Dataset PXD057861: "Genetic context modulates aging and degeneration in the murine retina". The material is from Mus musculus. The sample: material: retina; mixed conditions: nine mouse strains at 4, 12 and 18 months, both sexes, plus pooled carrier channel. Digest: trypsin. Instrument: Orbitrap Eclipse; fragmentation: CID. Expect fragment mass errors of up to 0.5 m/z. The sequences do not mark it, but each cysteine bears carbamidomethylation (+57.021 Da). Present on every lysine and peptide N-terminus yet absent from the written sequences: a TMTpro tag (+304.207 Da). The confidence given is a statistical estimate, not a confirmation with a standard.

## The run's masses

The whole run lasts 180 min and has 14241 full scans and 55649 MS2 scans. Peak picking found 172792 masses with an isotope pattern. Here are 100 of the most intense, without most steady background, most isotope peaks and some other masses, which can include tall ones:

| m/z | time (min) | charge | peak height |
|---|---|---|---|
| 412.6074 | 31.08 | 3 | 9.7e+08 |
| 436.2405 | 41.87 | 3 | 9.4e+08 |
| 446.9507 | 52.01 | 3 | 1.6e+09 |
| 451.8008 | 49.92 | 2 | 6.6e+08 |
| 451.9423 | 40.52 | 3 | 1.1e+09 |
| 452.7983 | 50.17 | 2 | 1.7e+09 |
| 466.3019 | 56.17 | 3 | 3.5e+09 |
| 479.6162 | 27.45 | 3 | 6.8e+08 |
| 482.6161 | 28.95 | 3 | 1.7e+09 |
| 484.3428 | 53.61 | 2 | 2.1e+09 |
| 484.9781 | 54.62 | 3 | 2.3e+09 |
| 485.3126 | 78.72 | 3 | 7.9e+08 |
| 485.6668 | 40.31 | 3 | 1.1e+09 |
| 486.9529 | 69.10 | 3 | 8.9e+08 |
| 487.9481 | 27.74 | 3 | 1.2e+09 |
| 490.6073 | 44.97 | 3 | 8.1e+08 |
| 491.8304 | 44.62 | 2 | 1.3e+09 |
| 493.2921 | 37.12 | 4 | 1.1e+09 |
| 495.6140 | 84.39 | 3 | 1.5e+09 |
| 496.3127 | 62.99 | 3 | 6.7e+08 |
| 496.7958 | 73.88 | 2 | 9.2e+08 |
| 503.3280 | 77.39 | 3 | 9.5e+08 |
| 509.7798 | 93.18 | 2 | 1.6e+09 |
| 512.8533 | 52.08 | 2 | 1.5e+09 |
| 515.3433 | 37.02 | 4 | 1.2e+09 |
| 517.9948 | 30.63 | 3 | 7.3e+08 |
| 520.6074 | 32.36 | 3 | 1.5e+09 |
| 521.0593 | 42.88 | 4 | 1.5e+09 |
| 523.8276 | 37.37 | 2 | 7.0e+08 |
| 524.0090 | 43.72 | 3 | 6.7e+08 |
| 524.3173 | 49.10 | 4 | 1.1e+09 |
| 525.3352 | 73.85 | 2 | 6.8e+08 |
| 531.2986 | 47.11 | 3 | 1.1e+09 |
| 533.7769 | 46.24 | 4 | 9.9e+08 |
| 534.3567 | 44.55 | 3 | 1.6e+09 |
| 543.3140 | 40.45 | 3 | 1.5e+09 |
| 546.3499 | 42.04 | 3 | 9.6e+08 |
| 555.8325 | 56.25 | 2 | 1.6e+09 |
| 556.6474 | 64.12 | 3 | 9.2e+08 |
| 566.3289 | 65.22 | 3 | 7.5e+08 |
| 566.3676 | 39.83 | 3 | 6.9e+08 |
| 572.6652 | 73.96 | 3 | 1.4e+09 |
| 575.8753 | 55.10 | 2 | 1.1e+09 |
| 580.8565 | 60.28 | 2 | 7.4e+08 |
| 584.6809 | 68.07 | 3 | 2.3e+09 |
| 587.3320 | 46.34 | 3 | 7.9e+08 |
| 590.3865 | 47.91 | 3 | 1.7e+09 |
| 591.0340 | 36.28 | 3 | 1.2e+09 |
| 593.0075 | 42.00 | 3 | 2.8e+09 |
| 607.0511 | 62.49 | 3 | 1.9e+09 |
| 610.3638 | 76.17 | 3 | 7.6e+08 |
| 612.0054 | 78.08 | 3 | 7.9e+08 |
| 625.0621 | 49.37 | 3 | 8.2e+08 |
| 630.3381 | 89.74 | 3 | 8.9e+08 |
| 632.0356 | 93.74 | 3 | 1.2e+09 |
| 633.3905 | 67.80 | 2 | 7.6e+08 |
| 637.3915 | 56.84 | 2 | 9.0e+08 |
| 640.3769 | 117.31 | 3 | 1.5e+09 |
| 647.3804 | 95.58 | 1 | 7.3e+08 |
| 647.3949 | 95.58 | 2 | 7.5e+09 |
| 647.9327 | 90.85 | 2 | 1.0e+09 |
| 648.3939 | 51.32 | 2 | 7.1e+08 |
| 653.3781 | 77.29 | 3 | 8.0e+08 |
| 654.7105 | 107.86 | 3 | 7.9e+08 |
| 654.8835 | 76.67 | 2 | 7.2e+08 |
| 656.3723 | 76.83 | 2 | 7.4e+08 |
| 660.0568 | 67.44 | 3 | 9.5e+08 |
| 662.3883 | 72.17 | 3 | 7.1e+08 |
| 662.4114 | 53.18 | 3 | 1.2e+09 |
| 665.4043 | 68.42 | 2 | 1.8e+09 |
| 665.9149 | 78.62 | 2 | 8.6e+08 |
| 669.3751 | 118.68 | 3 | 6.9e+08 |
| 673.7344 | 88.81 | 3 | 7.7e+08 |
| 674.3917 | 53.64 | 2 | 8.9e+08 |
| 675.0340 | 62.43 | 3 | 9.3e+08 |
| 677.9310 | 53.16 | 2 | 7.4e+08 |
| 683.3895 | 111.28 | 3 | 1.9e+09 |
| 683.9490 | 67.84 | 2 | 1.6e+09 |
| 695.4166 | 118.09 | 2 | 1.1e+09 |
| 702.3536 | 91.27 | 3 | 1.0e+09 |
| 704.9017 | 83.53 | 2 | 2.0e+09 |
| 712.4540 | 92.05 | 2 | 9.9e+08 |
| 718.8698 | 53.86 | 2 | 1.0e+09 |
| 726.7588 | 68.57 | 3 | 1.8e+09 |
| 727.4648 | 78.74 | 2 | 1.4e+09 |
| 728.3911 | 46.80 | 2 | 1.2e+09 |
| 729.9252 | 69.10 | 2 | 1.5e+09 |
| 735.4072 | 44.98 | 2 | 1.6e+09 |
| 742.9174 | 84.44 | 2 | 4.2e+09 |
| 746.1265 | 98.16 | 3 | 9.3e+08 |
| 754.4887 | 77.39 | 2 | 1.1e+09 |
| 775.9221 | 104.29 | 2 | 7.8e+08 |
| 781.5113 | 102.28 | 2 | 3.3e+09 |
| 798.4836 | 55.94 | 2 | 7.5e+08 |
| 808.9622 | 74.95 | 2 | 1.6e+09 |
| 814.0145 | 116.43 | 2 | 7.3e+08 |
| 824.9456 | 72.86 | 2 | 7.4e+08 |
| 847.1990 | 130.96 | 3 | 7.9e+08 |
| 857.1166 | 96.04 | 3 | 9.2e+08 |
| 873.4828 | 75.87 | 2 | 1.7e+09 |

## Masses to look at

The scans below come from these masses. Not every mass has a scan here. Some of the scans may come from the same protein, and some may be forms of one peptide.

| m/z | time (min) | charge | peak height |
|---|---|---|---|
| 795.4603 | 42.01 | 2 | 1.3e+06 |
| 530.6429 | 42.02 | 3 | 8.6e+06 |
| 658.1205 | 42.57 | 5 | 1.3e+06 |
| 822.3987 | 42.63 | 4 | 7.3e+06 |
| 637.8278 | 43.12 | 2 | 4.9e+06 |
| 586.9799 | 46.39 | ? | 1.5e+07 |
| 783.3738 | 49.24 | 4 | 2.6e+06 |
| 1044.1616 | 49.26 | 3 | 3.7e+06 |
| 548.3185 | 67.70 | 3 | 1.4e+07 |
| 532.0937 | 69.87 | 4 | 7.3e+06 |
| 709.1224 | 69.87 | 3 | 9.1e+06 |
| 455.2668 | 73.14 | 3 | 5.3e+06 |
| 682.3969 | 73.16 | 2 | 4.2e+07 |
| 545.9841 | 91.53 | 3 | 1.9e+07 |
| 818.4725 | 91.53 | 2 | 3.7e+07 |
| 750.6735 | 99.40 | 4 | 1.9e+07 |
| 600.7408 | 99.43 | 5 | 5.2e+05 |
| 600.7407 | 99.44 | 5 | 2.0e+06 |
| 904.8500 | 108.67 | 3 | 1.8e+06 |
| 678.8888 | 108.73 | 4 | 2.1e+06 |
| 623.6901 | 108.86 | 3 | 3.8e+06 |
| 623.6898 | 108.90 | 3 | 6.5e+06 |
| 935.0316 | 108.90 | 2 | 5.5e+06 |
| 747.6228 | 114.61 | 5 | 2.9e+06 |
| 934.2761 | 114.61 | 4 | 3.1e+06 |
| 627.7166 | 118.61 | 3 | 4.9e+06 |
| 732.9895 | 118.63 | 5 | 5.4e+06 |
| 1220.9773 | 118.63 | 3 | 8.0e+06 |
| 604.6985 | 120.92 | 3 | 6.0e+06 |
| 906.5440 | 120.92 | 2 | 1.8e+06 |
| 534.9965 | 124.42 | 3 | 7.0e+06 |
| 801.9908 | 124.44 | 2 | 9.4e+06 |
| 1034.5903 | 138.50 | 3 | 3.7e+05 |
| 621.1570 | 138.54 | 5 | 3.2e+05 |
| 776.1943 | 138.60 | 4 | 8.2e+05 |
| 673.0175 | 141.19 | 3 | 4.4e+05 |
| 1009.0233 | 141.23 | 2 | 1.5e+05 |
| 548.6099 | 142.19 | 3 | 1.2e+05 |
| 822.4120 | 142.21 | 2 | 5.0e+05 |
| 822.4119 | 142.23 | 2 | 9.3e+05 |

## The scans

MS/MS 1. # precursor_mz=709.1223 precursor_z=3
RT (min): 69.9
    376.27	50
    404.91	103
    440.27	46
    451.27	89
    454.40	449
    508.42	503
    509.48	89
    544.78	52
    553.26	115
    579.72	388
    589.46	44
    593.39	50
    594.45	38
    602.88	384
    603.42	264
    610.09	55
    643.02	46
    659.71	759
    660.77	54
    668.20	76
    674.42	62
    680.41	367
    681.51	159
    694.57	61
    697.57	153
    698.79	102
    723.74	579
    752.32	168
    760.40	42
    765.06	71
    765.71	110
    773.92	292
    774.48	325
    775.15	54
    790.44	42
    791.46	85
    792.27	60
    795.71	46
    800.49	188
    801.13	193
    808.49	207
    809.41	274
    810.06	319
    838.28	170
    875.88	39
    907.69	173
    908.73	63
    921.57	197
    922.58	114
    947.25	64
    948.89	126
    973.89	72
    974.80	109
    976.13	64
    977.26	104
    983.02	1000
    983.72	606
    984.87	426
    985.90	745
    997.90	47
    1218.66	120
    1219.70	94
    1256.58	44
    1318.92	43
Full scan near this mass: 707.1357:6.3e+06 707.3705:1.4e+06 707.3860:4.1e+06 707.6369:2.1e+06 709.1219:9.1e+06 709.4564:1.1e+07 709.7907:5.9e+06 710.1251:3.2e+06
Best hit: AKVPTVLQTAGK
Match probability: 99%
Assignments: 376.27 [b1], 404.91 [b2^2 or y5^2], 451.27 [y1], 454.40 [b3^2], 508.42 [y2], 509.48 [y2 13C], 553.26 [b5^2 or y8-NH3^2], 602.88 [b6^2], 610.09 [y9^2], 659.71 [y10^2 or b7^2], 680.41 [y4], 681.51 [y4 13C], 723.74 [b8^2], 765.06 [b9-H2O^2], 774.48 [b9^2], 791.46 [y5-NH3 or b2-NH3], 800.49 [b10-H2O^2], 808.49 [y5 or b2], 809.41 [b10^2], 838.28 [b11^2], 875.88 [y11^2], 907.69 [b3], 908.73 [b3 13C], 921.57 [y6], 922.58 [y6 13C], 1218.66 [y9], 1219.70 [y9 13C]

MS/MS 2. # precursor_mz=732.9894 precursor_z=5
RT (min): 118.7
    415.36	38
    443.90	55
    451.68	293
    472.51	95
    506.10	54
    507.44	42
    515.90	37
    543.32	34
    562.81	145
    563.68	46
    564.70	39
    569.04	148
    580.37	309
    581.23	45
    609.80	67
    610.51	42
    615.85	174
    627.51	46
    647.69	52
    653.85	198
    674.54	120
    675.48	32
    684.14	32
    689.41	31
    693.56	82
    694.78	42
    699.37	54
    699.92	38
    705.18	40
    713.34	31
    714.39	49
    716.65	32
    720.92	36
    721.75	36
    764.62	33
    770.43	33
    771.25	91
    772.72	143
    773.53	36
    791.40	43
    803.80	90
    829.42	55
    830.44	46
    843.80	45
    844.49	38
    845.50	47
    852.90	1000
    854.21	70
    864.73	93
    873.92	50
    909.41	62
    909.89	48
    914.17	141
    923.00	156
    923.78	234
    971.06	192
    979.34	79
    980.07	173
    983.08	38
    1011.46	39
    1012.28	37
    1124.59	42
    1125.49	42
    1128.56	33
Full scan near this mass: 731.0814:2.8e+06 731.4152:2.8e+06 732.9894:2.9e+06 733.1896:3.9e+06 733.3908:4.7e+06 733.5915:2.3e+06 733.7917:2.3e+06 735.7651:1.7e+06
Best hit: SLGPLGGGGQTWEGSGVLPCVGTPAEQALEK
Match probability: 90%
Assignments: 451.68 [y1], 472.51 [b8^2], 580.37 [y2], 581.23 [y2 13C], 674.54 [y10^2], 693.56 [y3], 764.62 [y4], 772.72 [b5], 773.53 [b5 13C], 852.90 [y13^2], 864.73 [b16-H2O^2], 914.17 [b17-H2O^2], 923.00 [b17^2]

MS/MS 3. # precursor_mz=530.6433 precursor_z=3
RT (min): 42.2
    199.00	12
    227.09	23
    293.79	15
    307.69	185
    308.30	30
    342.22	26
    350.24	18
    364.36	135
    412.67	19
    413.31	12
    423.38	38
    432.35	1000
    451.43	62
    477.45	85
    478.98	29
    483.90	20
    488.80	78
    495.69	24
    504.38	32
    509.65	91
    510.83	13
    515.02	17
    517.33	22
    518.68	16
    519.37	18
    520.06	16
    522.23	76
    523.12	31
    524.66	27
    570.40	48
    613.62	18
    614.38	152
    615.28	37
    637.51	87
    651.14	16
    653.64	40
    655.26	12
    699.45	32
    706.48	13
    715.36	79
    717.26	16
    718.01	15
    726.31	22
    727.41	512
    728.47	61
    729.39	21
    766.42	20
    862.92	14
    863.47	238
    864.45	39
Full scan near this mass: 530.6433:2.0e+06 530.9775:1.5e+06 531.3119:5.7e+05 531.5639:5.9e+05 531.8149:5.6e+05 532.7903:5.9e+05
Best hit: TAHIPEDAK
Match probability: 99%
Assignments: 307.69 [b3^2], 364.36 [b4^2], 432.35 [y5^2], 451.43 [y1], 477.45 [b6^2 or b2], 488.80 [y6^2], 504.38 [y2-H2O], 522.23 [y2], 523.12 [y2 13C], 570.40 [b8^2], 614.38 [b3], 615.28 [b3 13C], 637.51 [y3], 727.41 [b4], 728.47 [b4 13C], 766.42 [y4], 863.47 [y5], 864.45 [y5 13C]

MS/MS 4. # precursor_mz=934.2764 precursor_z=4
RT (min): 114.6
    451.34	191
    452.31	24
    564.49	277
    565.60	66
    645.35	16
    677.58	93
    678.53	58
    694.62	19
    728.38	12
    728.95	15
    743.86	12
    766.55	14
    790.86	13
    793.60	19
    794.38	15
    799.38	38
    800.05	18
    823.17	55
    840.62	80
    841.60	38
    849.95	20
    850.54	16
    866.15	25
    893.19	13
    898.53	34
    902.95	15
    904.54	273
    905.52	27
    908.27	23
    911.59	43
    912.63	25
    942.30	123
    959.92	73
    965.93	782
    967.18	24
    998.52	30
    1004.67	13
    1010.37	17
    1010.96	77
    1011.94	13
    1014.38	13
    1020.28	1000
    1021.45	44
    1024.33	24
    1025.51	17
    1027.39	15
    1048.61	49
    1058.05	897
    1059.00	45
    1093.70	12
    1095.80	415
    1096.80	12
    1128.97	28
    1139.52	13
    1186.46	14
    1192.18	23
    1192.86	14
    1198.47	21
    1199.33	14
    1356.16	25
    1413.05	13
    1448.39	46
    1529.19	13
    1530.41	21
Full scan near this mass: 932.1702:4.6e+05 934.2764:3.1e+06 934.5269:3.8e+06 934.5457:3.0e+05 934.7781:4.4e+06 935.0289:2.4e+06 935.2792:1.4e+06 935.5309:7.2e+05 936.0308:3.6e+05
Best hit: YSADKDVVVLTSGHTGGVAEDIAYILK
Match probability: 99%
Assignments: 451.34 [y1], 452.31 [y1 13C], 564.49 [y2], 565.60 [y2 13C], 677.58 [y3], 840.62 [y4], 841.60 [y4 13C], 904.54 [b21^3], 911.59 [y5], 912.63 [y5 13C], 942.30 [b22^3], 965.93 [b23^3], 1020.28 [b24^3], 1058.05 [b25^3], 1198.47 [b18^2]

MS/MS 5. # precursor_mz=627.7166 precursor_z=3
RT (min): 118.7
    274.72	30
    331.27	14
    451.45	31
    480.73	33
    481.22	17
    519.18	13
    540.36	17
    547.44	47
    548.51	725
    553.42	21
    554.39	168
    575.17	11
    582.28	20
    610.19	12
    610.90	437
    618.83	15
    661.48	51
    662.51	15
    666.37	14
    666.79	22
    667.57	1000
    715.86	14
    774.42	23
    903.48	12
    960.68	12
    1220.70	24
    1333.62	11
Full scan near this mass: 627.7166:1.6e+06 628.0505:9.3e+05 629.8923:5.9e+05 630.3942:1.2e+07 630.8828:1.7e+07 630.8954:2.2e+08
Best hit: DIELQGFLIPK
Match probability: 90%
Assignments: 274.72 [y2^2], 451.45 [y1], 548.51 [y2], 661.48 [y3], 667.57 [b9^2], 774.42 [y4], 960.68 [b6], 1220.70 [b8]

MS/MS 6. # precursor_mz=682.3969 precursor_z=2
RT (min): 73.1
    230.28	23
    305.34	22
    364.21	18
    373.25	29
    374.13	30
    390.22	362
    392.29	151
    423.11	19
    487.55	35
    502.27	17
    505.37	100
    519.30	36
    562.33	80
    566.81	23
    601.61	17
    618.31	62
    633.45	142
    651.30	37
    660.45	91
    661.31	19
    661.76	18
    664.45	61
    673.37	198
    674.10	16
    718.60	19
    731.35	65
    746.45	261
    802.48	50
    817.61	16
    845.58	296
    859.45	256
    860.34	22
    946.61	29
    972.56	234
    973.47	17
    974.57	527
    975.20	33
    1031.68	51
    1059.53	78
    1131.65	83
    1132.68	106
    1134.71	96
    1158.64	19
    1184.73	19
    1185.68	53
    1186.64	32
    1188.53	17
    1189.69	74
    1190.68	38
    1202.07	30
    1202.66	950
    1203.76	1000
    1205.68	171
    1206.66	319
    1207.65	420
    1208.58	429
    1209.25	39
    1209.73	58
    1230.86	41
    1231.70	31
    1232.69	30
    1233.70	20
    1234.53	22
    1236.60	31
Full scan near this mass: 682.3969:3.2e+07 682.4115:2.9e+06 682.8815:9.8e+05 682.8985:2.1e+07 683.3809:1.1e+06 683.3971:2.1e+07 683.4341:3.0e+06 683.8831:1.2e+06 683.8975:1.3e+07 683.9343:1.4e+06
Best hit: SLGALVEGTGR
Match probability: 99%
Assignments: 364.21 [a1], 373.25 [y4-NH3], 390.22 [y4], 392.29 [b1], 505.37 [b2], 519.30 [y5], 562.33 [b3], 618.31 [y6], 633.45 [b4], 673.37 [parent-H2O^2], 731.35 [y7], 746.45 [b5], 802.48 [y8], 845.58 [b6], 859.45 [y9], 860.34 [y9 13C], 946.61 [a7], 972.56 [y10], 973.47 [y10 13C], 974.57 [b7], 1031.68 [b8], 1132.68 [b9], 1189.69 [b10], 1190.68 [b10 13C]

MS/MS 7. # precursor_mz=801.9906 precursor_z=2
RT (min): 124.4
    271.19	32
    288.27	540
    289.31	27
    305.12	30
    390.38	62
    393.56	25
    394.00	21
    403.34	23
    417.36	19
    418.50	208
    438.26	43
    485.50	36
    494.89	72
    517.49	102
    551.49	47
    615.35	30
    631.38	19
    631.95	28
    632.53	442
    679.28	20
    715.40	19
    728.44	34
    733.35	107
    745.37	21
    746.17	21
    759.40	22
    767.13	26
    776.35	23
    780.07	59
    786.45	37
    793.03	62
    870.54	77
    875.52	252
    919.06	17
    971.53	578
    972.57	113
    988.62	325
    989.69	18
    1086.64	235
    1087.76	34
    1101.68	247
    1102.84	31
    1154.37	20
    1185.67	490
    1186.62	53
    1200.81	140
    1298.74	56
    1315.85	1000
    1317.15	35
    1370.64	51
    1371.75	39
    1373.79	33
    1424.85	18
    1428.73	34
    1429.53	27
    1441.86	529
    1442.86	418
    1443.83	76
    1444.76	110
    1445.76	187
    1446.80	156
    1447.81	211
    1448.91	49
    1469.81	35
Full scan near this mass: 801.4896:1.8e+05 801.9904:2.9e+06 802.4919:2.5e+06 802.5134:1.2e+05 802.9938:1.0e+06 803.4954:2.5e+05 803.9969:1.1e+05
Best hit: LVDTAALIVDLR
Match probability: 99%
Assignments: 271.19 [y2-NH3], 288.27 [y2], 390.38 [a1], 403.34 [y3], 418.50 [b1], 517.49 [b2], 615.35 [y5], 632.53 [b3], 715.40 [b4-H2O], 728.44 [y6], 733.35 [b4], 786.45 [b5-H2O], 793.03 [parent-H2O^2], 870.54 [y8], 875.52 [b6], 971.53 [y9], 972.57 [y9 13C], 988.62 [b7], 989.69 [b7 13C], 1086.64 [y10], 1087.76 [y10 13C], 1101.68 [b8], 1102.84 [b8 13C], 1185.67 [y11], 1186.62 [y11 13C], 1200.81 [b9], 1298.74 [b10-NH3], 1315.85 [b10], 1428.73 [b11]

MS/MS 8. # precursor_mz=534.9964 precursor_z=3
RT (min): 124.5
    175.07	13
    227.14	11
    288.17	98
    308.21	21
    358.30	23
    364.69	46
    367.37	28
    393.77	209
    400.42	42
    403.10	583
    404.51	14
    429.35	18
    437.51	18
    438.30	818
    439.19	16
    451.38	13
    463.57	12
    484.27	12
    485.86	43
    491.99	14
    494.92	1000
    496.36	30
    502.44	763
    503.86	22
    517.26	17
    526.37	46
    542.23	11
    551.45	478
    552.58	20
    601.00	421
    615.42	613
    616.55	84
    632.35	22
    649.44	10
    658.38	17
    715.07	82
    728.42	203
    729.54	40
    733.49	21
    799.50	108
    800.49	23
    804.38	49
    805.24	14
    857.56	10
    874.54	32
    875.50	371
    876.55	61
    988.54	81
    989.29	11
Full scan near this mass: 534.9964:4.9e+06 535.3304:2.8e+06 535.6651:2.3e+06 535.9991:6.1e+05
Same neutral mass as scan 7, in a different charge state and at about the same time. The peaks in common include scan 7's b3, b4, b6, b7, y2, y3, y5 and y6.
Best hit: LVDTAALIVDLR
Match probability: 99%
Assignments: 288.17 [y2], 308.21 [y5^2], 364.69 [y6^2], 400.42 [y7^2], 403.10 [y3], 438.30 [b6^2], 485.86 [b7-H2O^2], 494.92 [b7^2], 502.44 [y4], 551.45 [b8^2], 601.00 [b9^2], 615.42 [y5], 616.55 [y5 13C], 632.35 [b3], 715.07 [b11^2], 728.42 [y6], 729.54 [y6 13C], 733.49 [b4], 799.50 [y7], 800.49 [y7 13C], 804.38 [b5], 805.24 [b5 13C], 875.50 [b6], 876.55 [b6 13C], 988.54 [b7]

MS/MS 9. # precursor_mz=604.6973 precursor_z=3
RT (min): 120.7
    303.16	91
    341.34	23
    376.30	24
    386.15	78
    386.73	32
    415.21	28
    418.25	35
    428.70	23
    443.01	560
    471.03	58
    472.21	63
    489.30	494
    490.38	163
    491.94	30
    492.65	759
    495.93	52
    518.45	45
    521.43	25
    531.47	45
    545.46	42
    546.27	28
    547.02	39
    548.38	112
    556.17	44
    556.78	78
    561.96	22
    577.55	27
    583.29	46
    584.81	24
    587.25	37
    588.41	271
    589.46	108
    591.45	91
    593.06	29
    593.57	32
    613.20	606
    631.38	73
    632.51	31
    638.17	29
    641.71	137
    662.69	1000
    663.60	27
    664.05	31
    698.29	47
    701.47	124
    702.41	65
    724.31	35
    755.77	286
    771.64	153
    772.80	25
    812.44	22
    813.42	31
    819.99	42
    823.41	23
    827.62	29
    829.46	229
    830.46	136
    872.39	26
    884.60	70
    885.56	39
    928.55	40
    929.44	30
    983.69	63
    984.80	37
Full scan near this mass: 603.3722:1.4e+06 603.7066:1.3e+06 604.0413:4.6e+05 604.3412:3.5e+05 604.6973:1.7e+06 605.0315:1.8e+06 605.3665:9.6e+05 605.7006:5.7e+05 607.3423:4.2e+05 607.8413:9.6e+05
Best hit: AIGPQLVQLVWQR
Match probability: 99%
Assignments: 303.16 [y2], 376.30 [b1], 443.01 [b6^2], 489.30 [y3], 490.38 [y3 13C], 492.65 [b7^2], 518.45 [a3], 521.43 [y8^2], 588.41 [y4], 589.46 [y4 13C], 613.20 [b9^2], 662.69 [b10^2 or y11^2], 701.47 [y5], 702.41 [y5 13C], 755.77 [b11^2], 771.64 [b5], 772.80 [b5 13C], 829.46 [y6], 830.46 [y6 13C], 884.60 [b6], 885.56 [b6 13C], 928.55 [y7], 929.44 [y7 13C], 983.69 [b7], 984.80 [b7 13C]

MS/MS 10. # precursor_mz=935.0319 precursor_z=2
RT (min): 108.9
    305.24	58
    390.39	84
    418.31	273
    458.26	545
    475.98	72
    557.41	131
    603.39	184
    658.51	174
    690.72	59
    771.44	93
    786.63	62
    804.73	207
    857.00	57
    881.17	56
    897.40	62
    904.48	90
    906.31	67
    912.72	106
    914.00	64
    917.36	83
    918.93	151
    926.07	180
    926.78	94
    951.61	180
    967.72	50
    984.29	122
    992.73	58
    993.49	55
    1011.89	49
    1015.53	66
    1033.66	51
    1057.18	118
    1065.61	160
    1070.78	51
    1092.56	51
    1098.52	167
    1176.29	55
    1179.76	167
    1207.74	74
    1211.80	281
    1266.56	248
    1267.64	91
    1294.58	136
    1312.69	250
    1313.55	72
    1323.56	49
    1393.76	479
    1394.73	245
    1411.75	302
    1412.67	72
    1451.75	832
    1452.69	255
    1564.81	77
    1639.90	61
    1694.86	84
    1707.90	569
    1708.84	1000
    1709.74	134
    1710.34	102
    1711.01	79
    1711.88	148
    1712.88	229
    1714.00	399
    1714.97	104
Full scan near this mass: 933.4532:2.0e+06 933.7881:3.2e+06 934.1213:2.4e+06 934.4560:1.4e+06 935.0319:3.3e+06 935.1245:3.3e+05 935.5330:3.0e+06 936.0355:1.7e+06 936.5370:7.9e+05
Best hit: IGQSNFFLTVPVSR
Match probability: 99%
Assignments: 390.39 [a1], 418.31 [b1], 458.26 [y4], 557.41 [y5], 603.39 [b3], 658.51 [y6], 771.44 [y7], 786.63 [b5-H2O], 926.07 [parent-H2O^2], 951.61 [b6], 1065.61 [y9], 1098.52 [b7], 1179.76 [y10], 1211.80 [b8], 1266.56 [y11], 1267.64 [y11 13C], 1294.58 [b9-H2O], 1312.69 [b9], 1313.55 [b9 13C], 1393.76 [b10-H2O], 1411.75 [b10], 1412.67 [b10 13C], 1451.75 [y13], 1452.69 [y13 13C], 1694.86 [b13]

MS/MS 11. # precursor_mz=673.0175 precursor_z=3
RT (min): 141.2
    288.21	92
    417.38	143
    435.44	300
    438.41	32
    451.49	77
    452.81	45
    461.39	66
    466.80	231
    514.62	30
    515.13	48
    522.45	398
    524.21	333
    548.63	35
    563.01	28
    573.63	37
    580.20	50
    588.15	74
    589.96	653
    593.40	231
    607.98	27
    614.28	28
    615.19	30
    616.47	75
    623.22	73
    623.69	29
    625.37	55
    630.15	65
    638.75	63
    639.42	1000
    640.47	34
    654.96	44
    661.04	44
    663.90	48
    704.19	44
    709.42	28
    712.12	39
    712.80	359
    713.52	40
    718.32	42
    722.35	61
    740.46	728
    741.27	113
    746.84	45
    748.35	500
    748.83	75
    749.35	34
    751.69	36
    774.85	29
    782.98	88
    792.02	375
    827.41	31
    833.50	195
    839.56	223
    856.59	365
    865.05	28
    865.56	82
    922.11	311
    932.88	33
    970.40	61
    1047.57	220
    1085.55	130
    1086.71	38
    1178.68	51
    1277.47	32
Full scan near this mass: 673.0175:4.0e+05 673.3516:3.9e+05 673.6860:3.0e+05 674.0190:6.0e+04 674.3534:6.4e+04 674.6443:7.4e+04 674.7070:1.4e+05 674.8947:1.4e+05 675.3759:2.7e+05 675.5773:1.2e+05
Best hit: GVEQDVDMVFASFIR
Match probability: 99%
Assignments: 288.21 [y2], 417.38 [y3-H2O or b5^2], 435.44 [y3], 461.39 [b2], 466.80 [b6^2], 522.45 [y4], 524.21 [b7^2], 589.96 [b8^2], 593.40 [y5], 639.42 [b9^2], 712.80 [b10^2], 740.46 [y6], 741.27 [y6 13C], 748.35 [b11^2], 782.98 [b12-H2O^2], 792.02 [b12^2], 833.50 [b5], 839.56 [y7], 856.59 [b13-H2O^2], 865.56 [b13^2], 922.11 [b14^2], 1047.57 [b7], 1085.55 [y9], 1086.71 [y9 13C], 1178.68 [b8]

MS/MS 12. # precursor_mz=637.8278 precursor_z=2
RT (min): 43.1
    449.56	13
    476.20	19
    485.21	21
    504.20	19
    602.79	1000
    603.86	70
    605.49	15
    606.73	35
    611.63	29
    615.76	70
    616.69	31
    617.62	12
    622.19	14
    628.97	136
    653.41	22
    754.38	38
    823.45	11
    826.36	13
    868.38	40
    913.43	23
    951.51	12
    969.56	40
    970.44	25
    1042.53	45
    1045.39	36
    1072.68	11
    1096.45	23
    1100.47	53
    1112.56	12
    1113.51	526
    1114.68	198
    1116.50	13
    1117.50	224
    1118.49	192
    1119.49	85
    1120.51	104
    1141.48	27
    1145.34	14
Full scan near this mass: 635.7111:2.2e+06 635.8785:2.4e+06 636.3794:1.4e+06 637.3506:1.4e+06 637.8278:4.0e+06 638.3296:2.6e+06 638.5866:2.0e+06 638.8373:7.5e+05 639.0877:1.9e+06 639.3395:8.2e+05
Best hit: GSGFTNTMR
Match probability: 90%
Assignments: 628.97 [parent-H2O^2], 653.41 [b4], 754.38 [b5], 868.38 [b6], 913.43 [y8], 969.56 [b7], 970.44 [b7 13C], 1100.47 [b8]

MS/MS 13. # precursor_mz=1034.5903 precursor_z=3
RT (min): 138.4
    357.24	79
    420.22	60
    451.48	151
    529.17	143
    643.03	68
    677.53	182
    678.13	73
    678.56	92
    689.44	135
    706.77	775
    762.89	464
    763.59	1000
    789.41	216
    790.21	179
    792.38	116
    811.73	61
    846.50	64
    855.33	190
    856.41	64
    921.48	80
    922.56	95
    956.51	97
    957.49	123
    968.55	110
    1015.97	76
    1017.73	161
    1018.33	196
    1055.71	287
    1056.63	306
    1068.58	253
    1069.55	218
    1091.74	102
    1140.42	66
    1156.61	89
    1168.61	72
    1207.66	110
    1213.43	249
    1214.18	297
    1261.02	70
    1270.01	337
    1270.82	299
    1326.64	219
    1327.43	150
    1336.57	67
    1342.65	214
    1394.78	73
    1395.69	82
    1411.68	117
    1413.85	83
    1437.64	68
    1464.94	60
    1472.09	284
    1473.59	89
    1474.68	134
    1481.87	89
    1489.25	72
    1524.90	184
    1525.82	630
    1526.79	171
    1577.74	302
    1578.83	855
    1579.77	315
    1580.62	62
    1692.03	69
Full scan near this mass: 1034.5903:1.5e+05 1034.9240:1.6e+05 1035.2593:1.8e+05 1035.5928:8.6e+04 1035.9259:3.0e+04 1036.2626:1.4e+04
Best hit: DRIPGIVPMQIPSPEVFEDLIK
Match probability: 99%
Assignments: 420.22 [b1], 451.48 [y1], 677.53 [y3], 689.44 [b3], 706.77 [b10^2], 762.89 [b11^2], 789.41 [y11^2], 792.38 [y4], 811.73 [b12^2], 855.33 [b13^2], 921.48 [y5], 956.51 [b6], 1017.73 [b16^2], 1055.71 [b7], 1068.58 [y6], 1069.55 [y6 13C], 1207.66 [y19^2], 1213.43 [b19^2], 1270.01 [b20^2], 1326.64 [b21^2], 1394.78 [b10-NH3], 1411.68 [b10], 1524.90 [b11], 1577.74 [y11], 1692.03 [b13-NH3]

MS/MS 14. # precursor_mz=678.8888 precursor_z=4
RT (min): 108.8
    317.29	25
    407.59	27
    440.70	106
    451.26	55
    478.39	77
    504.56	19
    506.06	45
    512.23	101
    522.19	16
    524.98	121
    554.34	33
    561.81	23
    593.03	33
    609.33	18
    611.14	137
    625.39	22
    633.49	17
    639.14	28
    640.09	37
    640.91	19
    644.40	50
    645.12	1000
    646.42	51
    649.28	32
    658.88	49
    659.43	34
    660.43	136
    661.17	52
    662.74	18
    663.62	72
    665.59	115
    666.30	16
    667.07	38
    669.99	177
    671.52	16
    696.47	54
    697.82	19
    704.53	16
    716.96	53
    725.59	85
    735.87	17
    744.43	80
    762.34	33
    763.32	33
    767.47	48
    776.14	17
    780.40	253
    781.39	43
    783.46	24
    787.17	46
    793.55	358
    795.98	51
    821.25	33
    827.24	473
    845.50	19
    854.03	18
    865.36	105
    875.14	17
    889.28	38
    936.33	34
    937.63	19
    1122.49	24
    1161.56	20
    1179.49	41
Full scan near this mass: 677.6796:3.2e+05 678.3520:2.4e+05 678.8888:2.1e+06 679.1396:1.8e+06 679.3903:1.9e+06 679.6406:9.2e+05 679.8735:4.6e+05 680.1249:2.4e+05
Best hit: KGDVVIVLTGWRPGSGFTNT
Match probability: 99%
Assignments: 554.34 [b5^2], 561.81 [y10^2], 611.14 [b6^2], 645.12 [b12^3], 660.43 [b7^2], 716.96 [b8^2], 725.59 [b15^3], 762.34 [y8-H2O], 763.32 [y8-NH3], 767.47 [b9^2], 780.40 [y8], 781.39 [y8 13C], 793.55 [b17^3], 795.98 [b10^2], 827.24 [b18^3], 865.36 [b19^3], 889.28 [b11^2], 936.33 [y9], 1122.49 [y10], 1179.49 [y11]

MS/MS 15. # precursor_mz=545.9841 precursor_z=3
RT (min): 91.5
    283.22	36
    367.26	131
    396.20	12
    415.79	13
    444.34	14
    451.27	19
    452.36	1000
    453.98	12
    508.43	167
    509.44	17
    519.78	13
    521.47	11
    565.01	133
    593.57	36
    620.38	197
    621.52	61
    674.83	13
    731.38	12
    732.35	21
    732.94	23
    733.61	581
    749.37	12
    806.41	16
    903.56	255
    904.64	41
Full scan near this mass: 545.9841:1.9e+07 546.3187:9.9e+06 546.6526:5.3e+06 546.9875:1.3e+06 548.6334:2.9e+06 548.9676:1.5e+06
Best hit: TDVLPGQLGYLR
Match probability: 99%
Assignments: 452.36 [y8^2], 508.43 [y4 or b7^2], 565.01 [b8^2], 593.57 [b9^2], 620.38 [b3], 732.35 [y6-NH3], 733.61 [b4], 903.56 [y8], 904.64 [y8 13C]

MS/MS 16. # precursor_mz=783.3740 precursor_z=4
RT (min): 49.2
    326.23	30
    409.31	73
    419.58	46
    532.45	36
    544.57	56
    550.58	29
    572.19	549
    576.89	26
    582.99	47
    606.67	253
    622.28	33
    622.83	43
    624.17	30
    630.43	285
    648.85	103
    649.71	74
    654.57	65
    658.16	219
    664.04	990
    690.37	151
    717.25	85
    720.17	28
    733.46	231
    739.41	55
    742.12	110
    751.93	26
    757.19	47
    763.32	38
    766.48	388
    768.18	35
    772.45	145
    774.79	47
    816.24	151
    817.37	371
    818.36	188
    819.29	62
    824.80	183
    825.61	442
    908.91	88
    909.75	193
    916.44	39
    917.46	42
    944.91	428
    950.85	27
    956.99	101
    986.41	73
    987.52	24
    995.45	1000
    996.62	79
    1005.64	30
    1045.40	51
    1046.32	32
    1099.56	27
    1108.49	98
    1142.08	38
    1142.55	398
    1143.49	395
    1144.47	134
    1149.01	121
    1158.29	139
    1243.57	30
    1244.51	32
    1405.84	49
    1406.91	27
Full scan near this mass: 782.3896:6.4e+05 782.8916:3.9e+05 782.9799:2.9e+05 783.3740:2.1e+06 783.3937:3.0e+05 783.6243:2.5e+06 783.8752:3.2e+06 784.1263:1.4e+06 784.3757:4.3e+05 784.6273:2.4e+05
Best hit: DSSSRPETGPNESPAATPEVPTEEDAR
Match probability: 90%
Assignments: 409.31 [y7^2], 532.45 [b7^2], 572.19 [y10^2], 582.99 [b8^2], 622.28 [y11^2], 658.16 [y12^2], 717.25 [b11^2], 720.17 [y6], 742.12 [y14^2], 816.24 [b13-H2O^2 or b13-NH3^2], 817.37 [y7], 818.36 [y7 13C], 824.80 [b13^2], 908.91 [b15^2], 917.46 [b6-NH3], 944.91 [b16^2], 995.45 [b17^2], 1108.49 [b19^2], 1142.55 [y10], 1149.01 [b20-NH3^2 or b20-H2O^2], 1243.57 [y11]

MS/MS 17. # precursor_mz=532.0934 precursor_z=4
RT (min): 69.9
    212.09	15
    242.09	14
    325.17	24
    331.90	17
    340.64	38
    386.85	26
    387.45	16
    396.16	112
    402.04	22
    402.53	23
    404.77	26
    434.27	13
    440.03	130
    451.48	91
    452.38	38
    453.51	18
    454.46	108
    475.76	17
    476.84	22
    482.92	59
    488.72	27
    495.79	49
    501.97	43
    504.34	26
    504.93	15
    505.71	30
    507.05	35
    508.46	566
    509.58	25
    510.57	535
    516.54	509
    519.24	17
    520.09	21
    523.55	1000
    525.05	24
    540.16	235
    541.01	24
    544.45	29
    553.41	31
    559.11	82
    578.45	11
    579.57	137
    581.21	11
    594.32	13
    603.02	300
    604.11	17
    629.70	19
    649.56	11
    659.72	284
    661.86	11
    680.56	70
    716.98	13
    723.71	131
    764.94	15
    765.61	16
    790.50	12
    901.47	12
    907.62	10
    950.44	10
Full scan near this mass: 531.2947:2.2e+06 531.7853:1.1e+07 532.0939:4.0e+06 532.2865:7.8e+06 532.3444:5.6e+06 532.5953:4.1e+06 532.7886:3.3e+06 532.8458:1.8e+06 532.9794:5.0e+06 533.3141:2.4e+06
Same neutral mass as scan 1, in a different charge state and at about the same time. Recurring here: that scan's b3^2, b6^2, b8^2, y1, y2 and y4.
Best hit: AKVPTVLQTAGK
Match probability: 99%
Assignments: 396.16 [b2-H2O^2 or y5-H2O^2], 451.48 [y1], 452.38 [y1 13C], 454.46 [b3^2], 501.97 [y7-H2O^2], 508.46 [y2], 509.58 [y2 13C], 510.57 [y7^2], 579.57 [y3], 603.02 [b6^2], 659.72 [y10^2 or b7^2], 680.56 [y4], 723.71 [b8^2]

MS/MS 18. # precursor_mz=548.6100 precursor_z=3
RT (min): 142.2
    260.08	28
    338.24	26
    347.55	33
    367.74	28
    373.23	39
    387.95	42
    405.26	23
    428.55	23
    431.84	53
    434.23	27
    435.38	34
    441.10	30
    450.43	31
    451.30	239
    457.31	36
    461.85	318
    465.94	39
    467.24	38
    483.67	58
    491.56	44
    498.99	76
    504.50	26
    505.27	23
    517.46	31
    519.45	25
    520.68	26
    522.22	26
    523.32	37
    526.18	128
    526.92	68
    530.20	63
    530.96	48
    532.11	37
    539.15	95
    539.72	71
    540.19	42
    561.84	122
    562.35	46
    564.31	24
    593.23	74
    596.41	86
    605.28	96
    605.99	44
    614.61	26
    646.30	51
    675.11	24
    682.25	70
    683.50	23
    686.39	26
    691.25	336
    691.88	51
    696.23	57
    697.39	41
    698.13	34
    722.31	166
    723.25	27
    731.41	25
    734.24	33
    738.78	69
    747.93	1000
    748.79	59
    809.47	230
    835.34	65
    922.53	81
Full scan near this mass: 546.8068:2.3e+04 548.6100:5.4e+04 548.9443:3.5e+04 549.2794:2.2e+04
Best hit: FDEILEASDGIM
Match probability: 90%
Assignments: 461.85 [b5^2], 522.22 [y5], 526.18 [b6^2], 561.84 [b7^2], 593.23 [y6], 596.41 [b8-H2O^2], 605.28 [b8^2], 691.25 [b10^2], 722.31 [y7], 723.25 [y7 13C], 747.93 [b11^2], 809.47 [b4], 835.34 [y8], 922.53 [b5]

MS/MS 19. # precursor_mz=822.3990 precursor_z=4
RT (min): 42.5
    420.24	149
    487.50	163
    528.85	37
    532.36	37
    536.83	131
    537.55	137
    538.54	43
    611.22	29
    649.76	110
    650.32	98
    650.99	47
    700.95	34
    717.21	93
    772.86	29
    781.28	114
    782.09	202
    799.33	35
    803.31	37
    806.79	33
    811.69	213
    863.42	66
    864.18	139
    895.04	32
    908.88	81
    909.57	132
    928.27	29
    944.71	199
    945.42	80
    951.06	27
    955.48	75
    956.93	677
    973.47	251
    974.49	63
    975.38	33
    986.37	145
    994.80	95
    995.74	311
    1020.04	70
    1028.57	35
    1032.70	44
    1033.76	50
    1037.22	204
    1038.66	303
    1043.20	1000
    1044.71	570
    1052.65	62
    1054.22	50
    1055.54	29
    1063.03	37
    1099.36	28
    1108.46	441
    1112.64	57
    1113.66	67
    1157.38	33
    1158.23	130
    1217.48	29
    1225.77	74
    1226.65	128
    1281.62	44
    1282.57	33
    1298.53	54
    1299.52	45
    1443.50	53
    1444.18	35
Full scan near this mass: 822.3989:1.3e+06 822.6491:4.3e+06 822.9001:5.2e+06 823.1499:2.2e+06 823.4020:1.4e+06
Relative to scan 16, this peptide measures about 156.10 Da heavier. Shared peaks include scan 16's b7^2, b11^2, b15^2, b16^2 and b19^2. Moved by the same mass, divided by the ion's charge: scan 16's y7 to 973.47 (y8 here), y7^2 to 487.50 (y8^2 here), y10 to 1298.53 (y11 here), y10^2 to 649.76 (y11^2 here).
Best hit: DSSSRPETGPNESPAATPEVPTEEDARR
Match probability: 99%
Assignments: 420.24 [b1], 487.50 [y8^2], 532.36 [b7^2], 536.83 [y9^2], 649.76 [y11^2], 717.21 [b11^2], 781.28 [b12^2], 908.88 [b15^2], 928.27 [y17^2], 944.71 [b16^2], 955.48 [y8-H2O], 956.93 [y27^3], 973.47 [y8], 974.49 [y8 13C], 994.80 [b17^2], 1033.76 [y19^2], 1038.66 [b27^3], 1043.20 [b18^2], 1055.54 [y9-NH3], 1108.46 [b19^2], 1112.64 [y21^2], 1225.77 [y23^2], 1281.62 [y11-NH3], 1282.57 [y11-NH3 13C], 1298.53 [y11], 1299.52 [y11 13C]

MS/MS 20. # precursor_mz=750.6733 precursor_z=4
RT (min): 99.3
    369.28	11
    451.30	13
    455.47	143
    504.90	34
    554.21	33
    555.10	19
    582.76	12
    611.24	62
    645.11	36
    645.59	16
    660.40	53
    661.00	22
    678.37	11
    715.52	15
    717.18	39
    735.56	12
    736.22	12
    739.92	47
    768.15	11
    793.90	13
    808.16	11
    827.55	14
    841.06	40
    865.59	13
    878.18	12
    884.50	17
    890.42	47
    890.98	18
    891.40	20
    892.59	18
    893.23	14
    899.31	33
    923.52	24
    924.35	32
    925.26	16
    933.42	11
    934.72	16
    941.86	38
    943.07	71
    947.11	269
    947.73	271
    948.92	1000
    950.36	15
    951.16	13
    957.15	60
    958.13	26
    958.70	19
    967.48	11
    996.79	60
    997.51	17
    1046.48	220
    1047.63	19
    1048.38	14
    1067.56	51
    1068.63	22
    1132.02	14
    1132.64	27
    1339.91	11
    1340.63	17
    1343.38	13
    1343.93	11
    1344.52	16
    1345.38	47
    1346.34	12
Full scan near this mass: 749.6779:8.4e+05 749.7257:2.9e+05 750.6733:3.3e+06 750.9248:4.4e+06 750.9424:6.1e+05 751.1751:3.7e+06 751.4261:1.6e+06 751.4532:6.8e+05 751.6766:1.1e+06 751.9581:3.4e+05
Relative to scan 14, the neutral mass is about 287.14 Da heavier. Shared peaks include that scan's b7^2 and b8^2. Moved by the same mass: scan 14's y8 to 1067.56 (y10 here).
Best hit: KGDVVIVLTGWRPGSGFTNTMR
Match probability: 99%
Assignments: 455.47 [b3^2], 504.90 [b4^2], 660.40 [b7^2], 717.18 [b8^2], 841.06 [y15^2], 890.42 [y16^2], 947.11 [y17^2], 996.79 [y18^2], 1046.48 [y19^2], 1067.56 [y10], 1068.63 [y10 13C]

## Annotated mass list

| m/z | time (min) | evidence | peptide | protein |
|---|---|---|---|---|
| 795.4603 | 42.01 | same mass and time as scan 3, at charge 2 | TAHIPEDAK | Rbp3 |
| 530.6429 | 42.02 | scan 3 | TAHIPEDAK | Rbp3 |
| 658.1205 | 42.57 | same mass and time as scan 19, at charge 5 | DSSSRPETGPNESPAATPEVPTEEDARR | Rbp3 |
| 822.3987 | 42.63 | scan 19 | DSSSRPETGPNESPAATPEVPTEEDARR | Rbp3 |
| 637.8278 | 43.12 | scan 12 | GSGFTNTMR | Pkm |
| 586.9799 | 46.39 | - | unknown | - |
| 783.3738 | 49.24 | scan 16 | DSSSRPETGPNESPAATPEVPTEEDAR | Rbp3 |
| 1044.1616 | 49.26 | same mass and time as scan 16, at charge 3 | DSSSRPETGPNESPAATPEVPTEEDAR | Rbp3 |
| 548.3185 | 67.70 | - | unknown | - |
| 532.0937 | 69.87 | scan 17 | AKVPTVLQTAGK | Rbp3 |
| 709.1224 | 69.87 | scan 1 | AKVPTVLQTAGK | Rbp3 |
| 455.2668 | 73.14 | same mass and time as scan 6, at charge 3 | SLGALVEGTGR | Rbp3 |
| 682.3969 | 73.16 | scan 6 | SLGALVEGTGR | Rbp3 |
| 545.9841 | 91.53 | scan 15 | TDVLPGQLGYLR | Rbp3 |
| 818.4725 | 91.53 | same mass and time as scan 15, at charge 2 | TDVLPGQLGYLR | Rbp3 |
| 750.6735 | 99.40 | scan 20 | KGDVVIVLTGWRPGSGFTNTMR | Pkm |
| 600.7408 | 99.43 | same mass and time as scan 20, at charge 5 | KGDVVIVLTGWRPGSGFTNTMR | Pkm |
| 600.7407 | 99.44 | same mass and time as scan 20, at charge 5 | KGDVVIVLTGWRPGSGFTNTMR | Pkm |
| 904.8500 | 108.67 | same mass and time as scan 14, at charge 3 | KGDVVIVLTGWRPGSGFTNT | Pkm |
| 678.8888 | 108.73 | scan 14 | KGDVVIVLTGWRPGSGFTNT | Pkm |
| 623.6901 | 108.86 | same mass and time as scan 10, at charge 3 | IGQSNFFLTVPVSR | Rbp3 |
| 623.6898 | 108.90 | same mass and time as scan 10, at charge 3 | IGQSNFFLTVPVSR | Rbp3 |
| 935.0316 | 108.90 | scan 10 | IGQSNFFLTVPVSR | Rbp3 |
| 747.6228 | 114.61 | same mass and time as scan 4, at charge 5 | YSADKDVVVLTSGHTGGVAEDIAYILK | Rbp3 |
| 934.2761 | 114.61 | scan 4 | YSADKDVVVLTSGHTGGVAEDIAYILK | Rbp3 |
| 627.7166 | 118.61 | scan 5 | DIELQGFLIPK | - |
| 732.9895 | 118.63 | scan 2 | SLGPLGGGGQTWEGSGVLPCVGTPAEQALEK | Rbp3 |
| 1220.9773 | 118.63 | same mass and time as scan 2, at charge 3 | SLGPLGGGGQTWEGSGVLPCVGTPAEQALEK | Rbp3 |
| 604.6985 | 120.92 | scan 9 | AIGPQLVQLVWQR | Rbp3 |
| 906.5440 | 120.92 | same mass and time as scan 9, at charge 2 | AIGPQLVQLVWQR | Rbp3 |
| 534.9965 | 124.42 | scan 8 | LVDTAALIVDLR | Rbp3 |
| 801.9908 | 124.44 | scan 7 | LVDTAALIVDLR | Rbp3 |
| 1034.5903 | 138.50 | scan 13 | DRIPGIVPMQIPSPEVFEDLIK | Rbp3 |
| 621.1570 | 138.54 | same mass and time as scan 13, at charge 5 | DRIPGIVPMQIPSPEVFEDLIK | Rbp3 |
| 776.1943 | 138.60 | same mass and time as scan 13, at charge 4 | DRIPGIVPMQIPSPEVFEDLIK | Rbp3 |
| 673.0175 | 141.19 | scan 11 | GVEQDVDMVFASFIR | Pkm |
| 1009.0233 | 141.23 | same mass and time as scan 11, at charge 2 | GVEQDVDMVFASFIR | Pkm |
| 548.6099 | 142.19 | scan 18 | FDEILEASDGIM | Pkm |
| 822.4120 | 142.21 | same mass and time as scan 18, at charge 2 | FDEILEASDGIM | Pkm |
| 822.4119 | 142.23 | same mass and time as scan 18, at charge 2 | FDEILEASDGIM | Pkm |

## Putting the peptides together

- Scans 1, 2, 3, 4, 6, 7, 8, 9, 10, 13, 15, 16, 17 and 19: 12 peptides of Retinol-binding protein 3 (Rbp3, P49194). These scans cover residues 221-247, 271-315, 394-421, 633-643, 734-745, 757-781, 933-944 and 998-1028 of its 1234 residues.
- Scans 11, 12, 14, 18 and 20: 5 peptides of Pyruvate kinase PKM (Pkm, P52480). These scans cover residues 232-246, 280-291 and 505-526 of its 531 residues.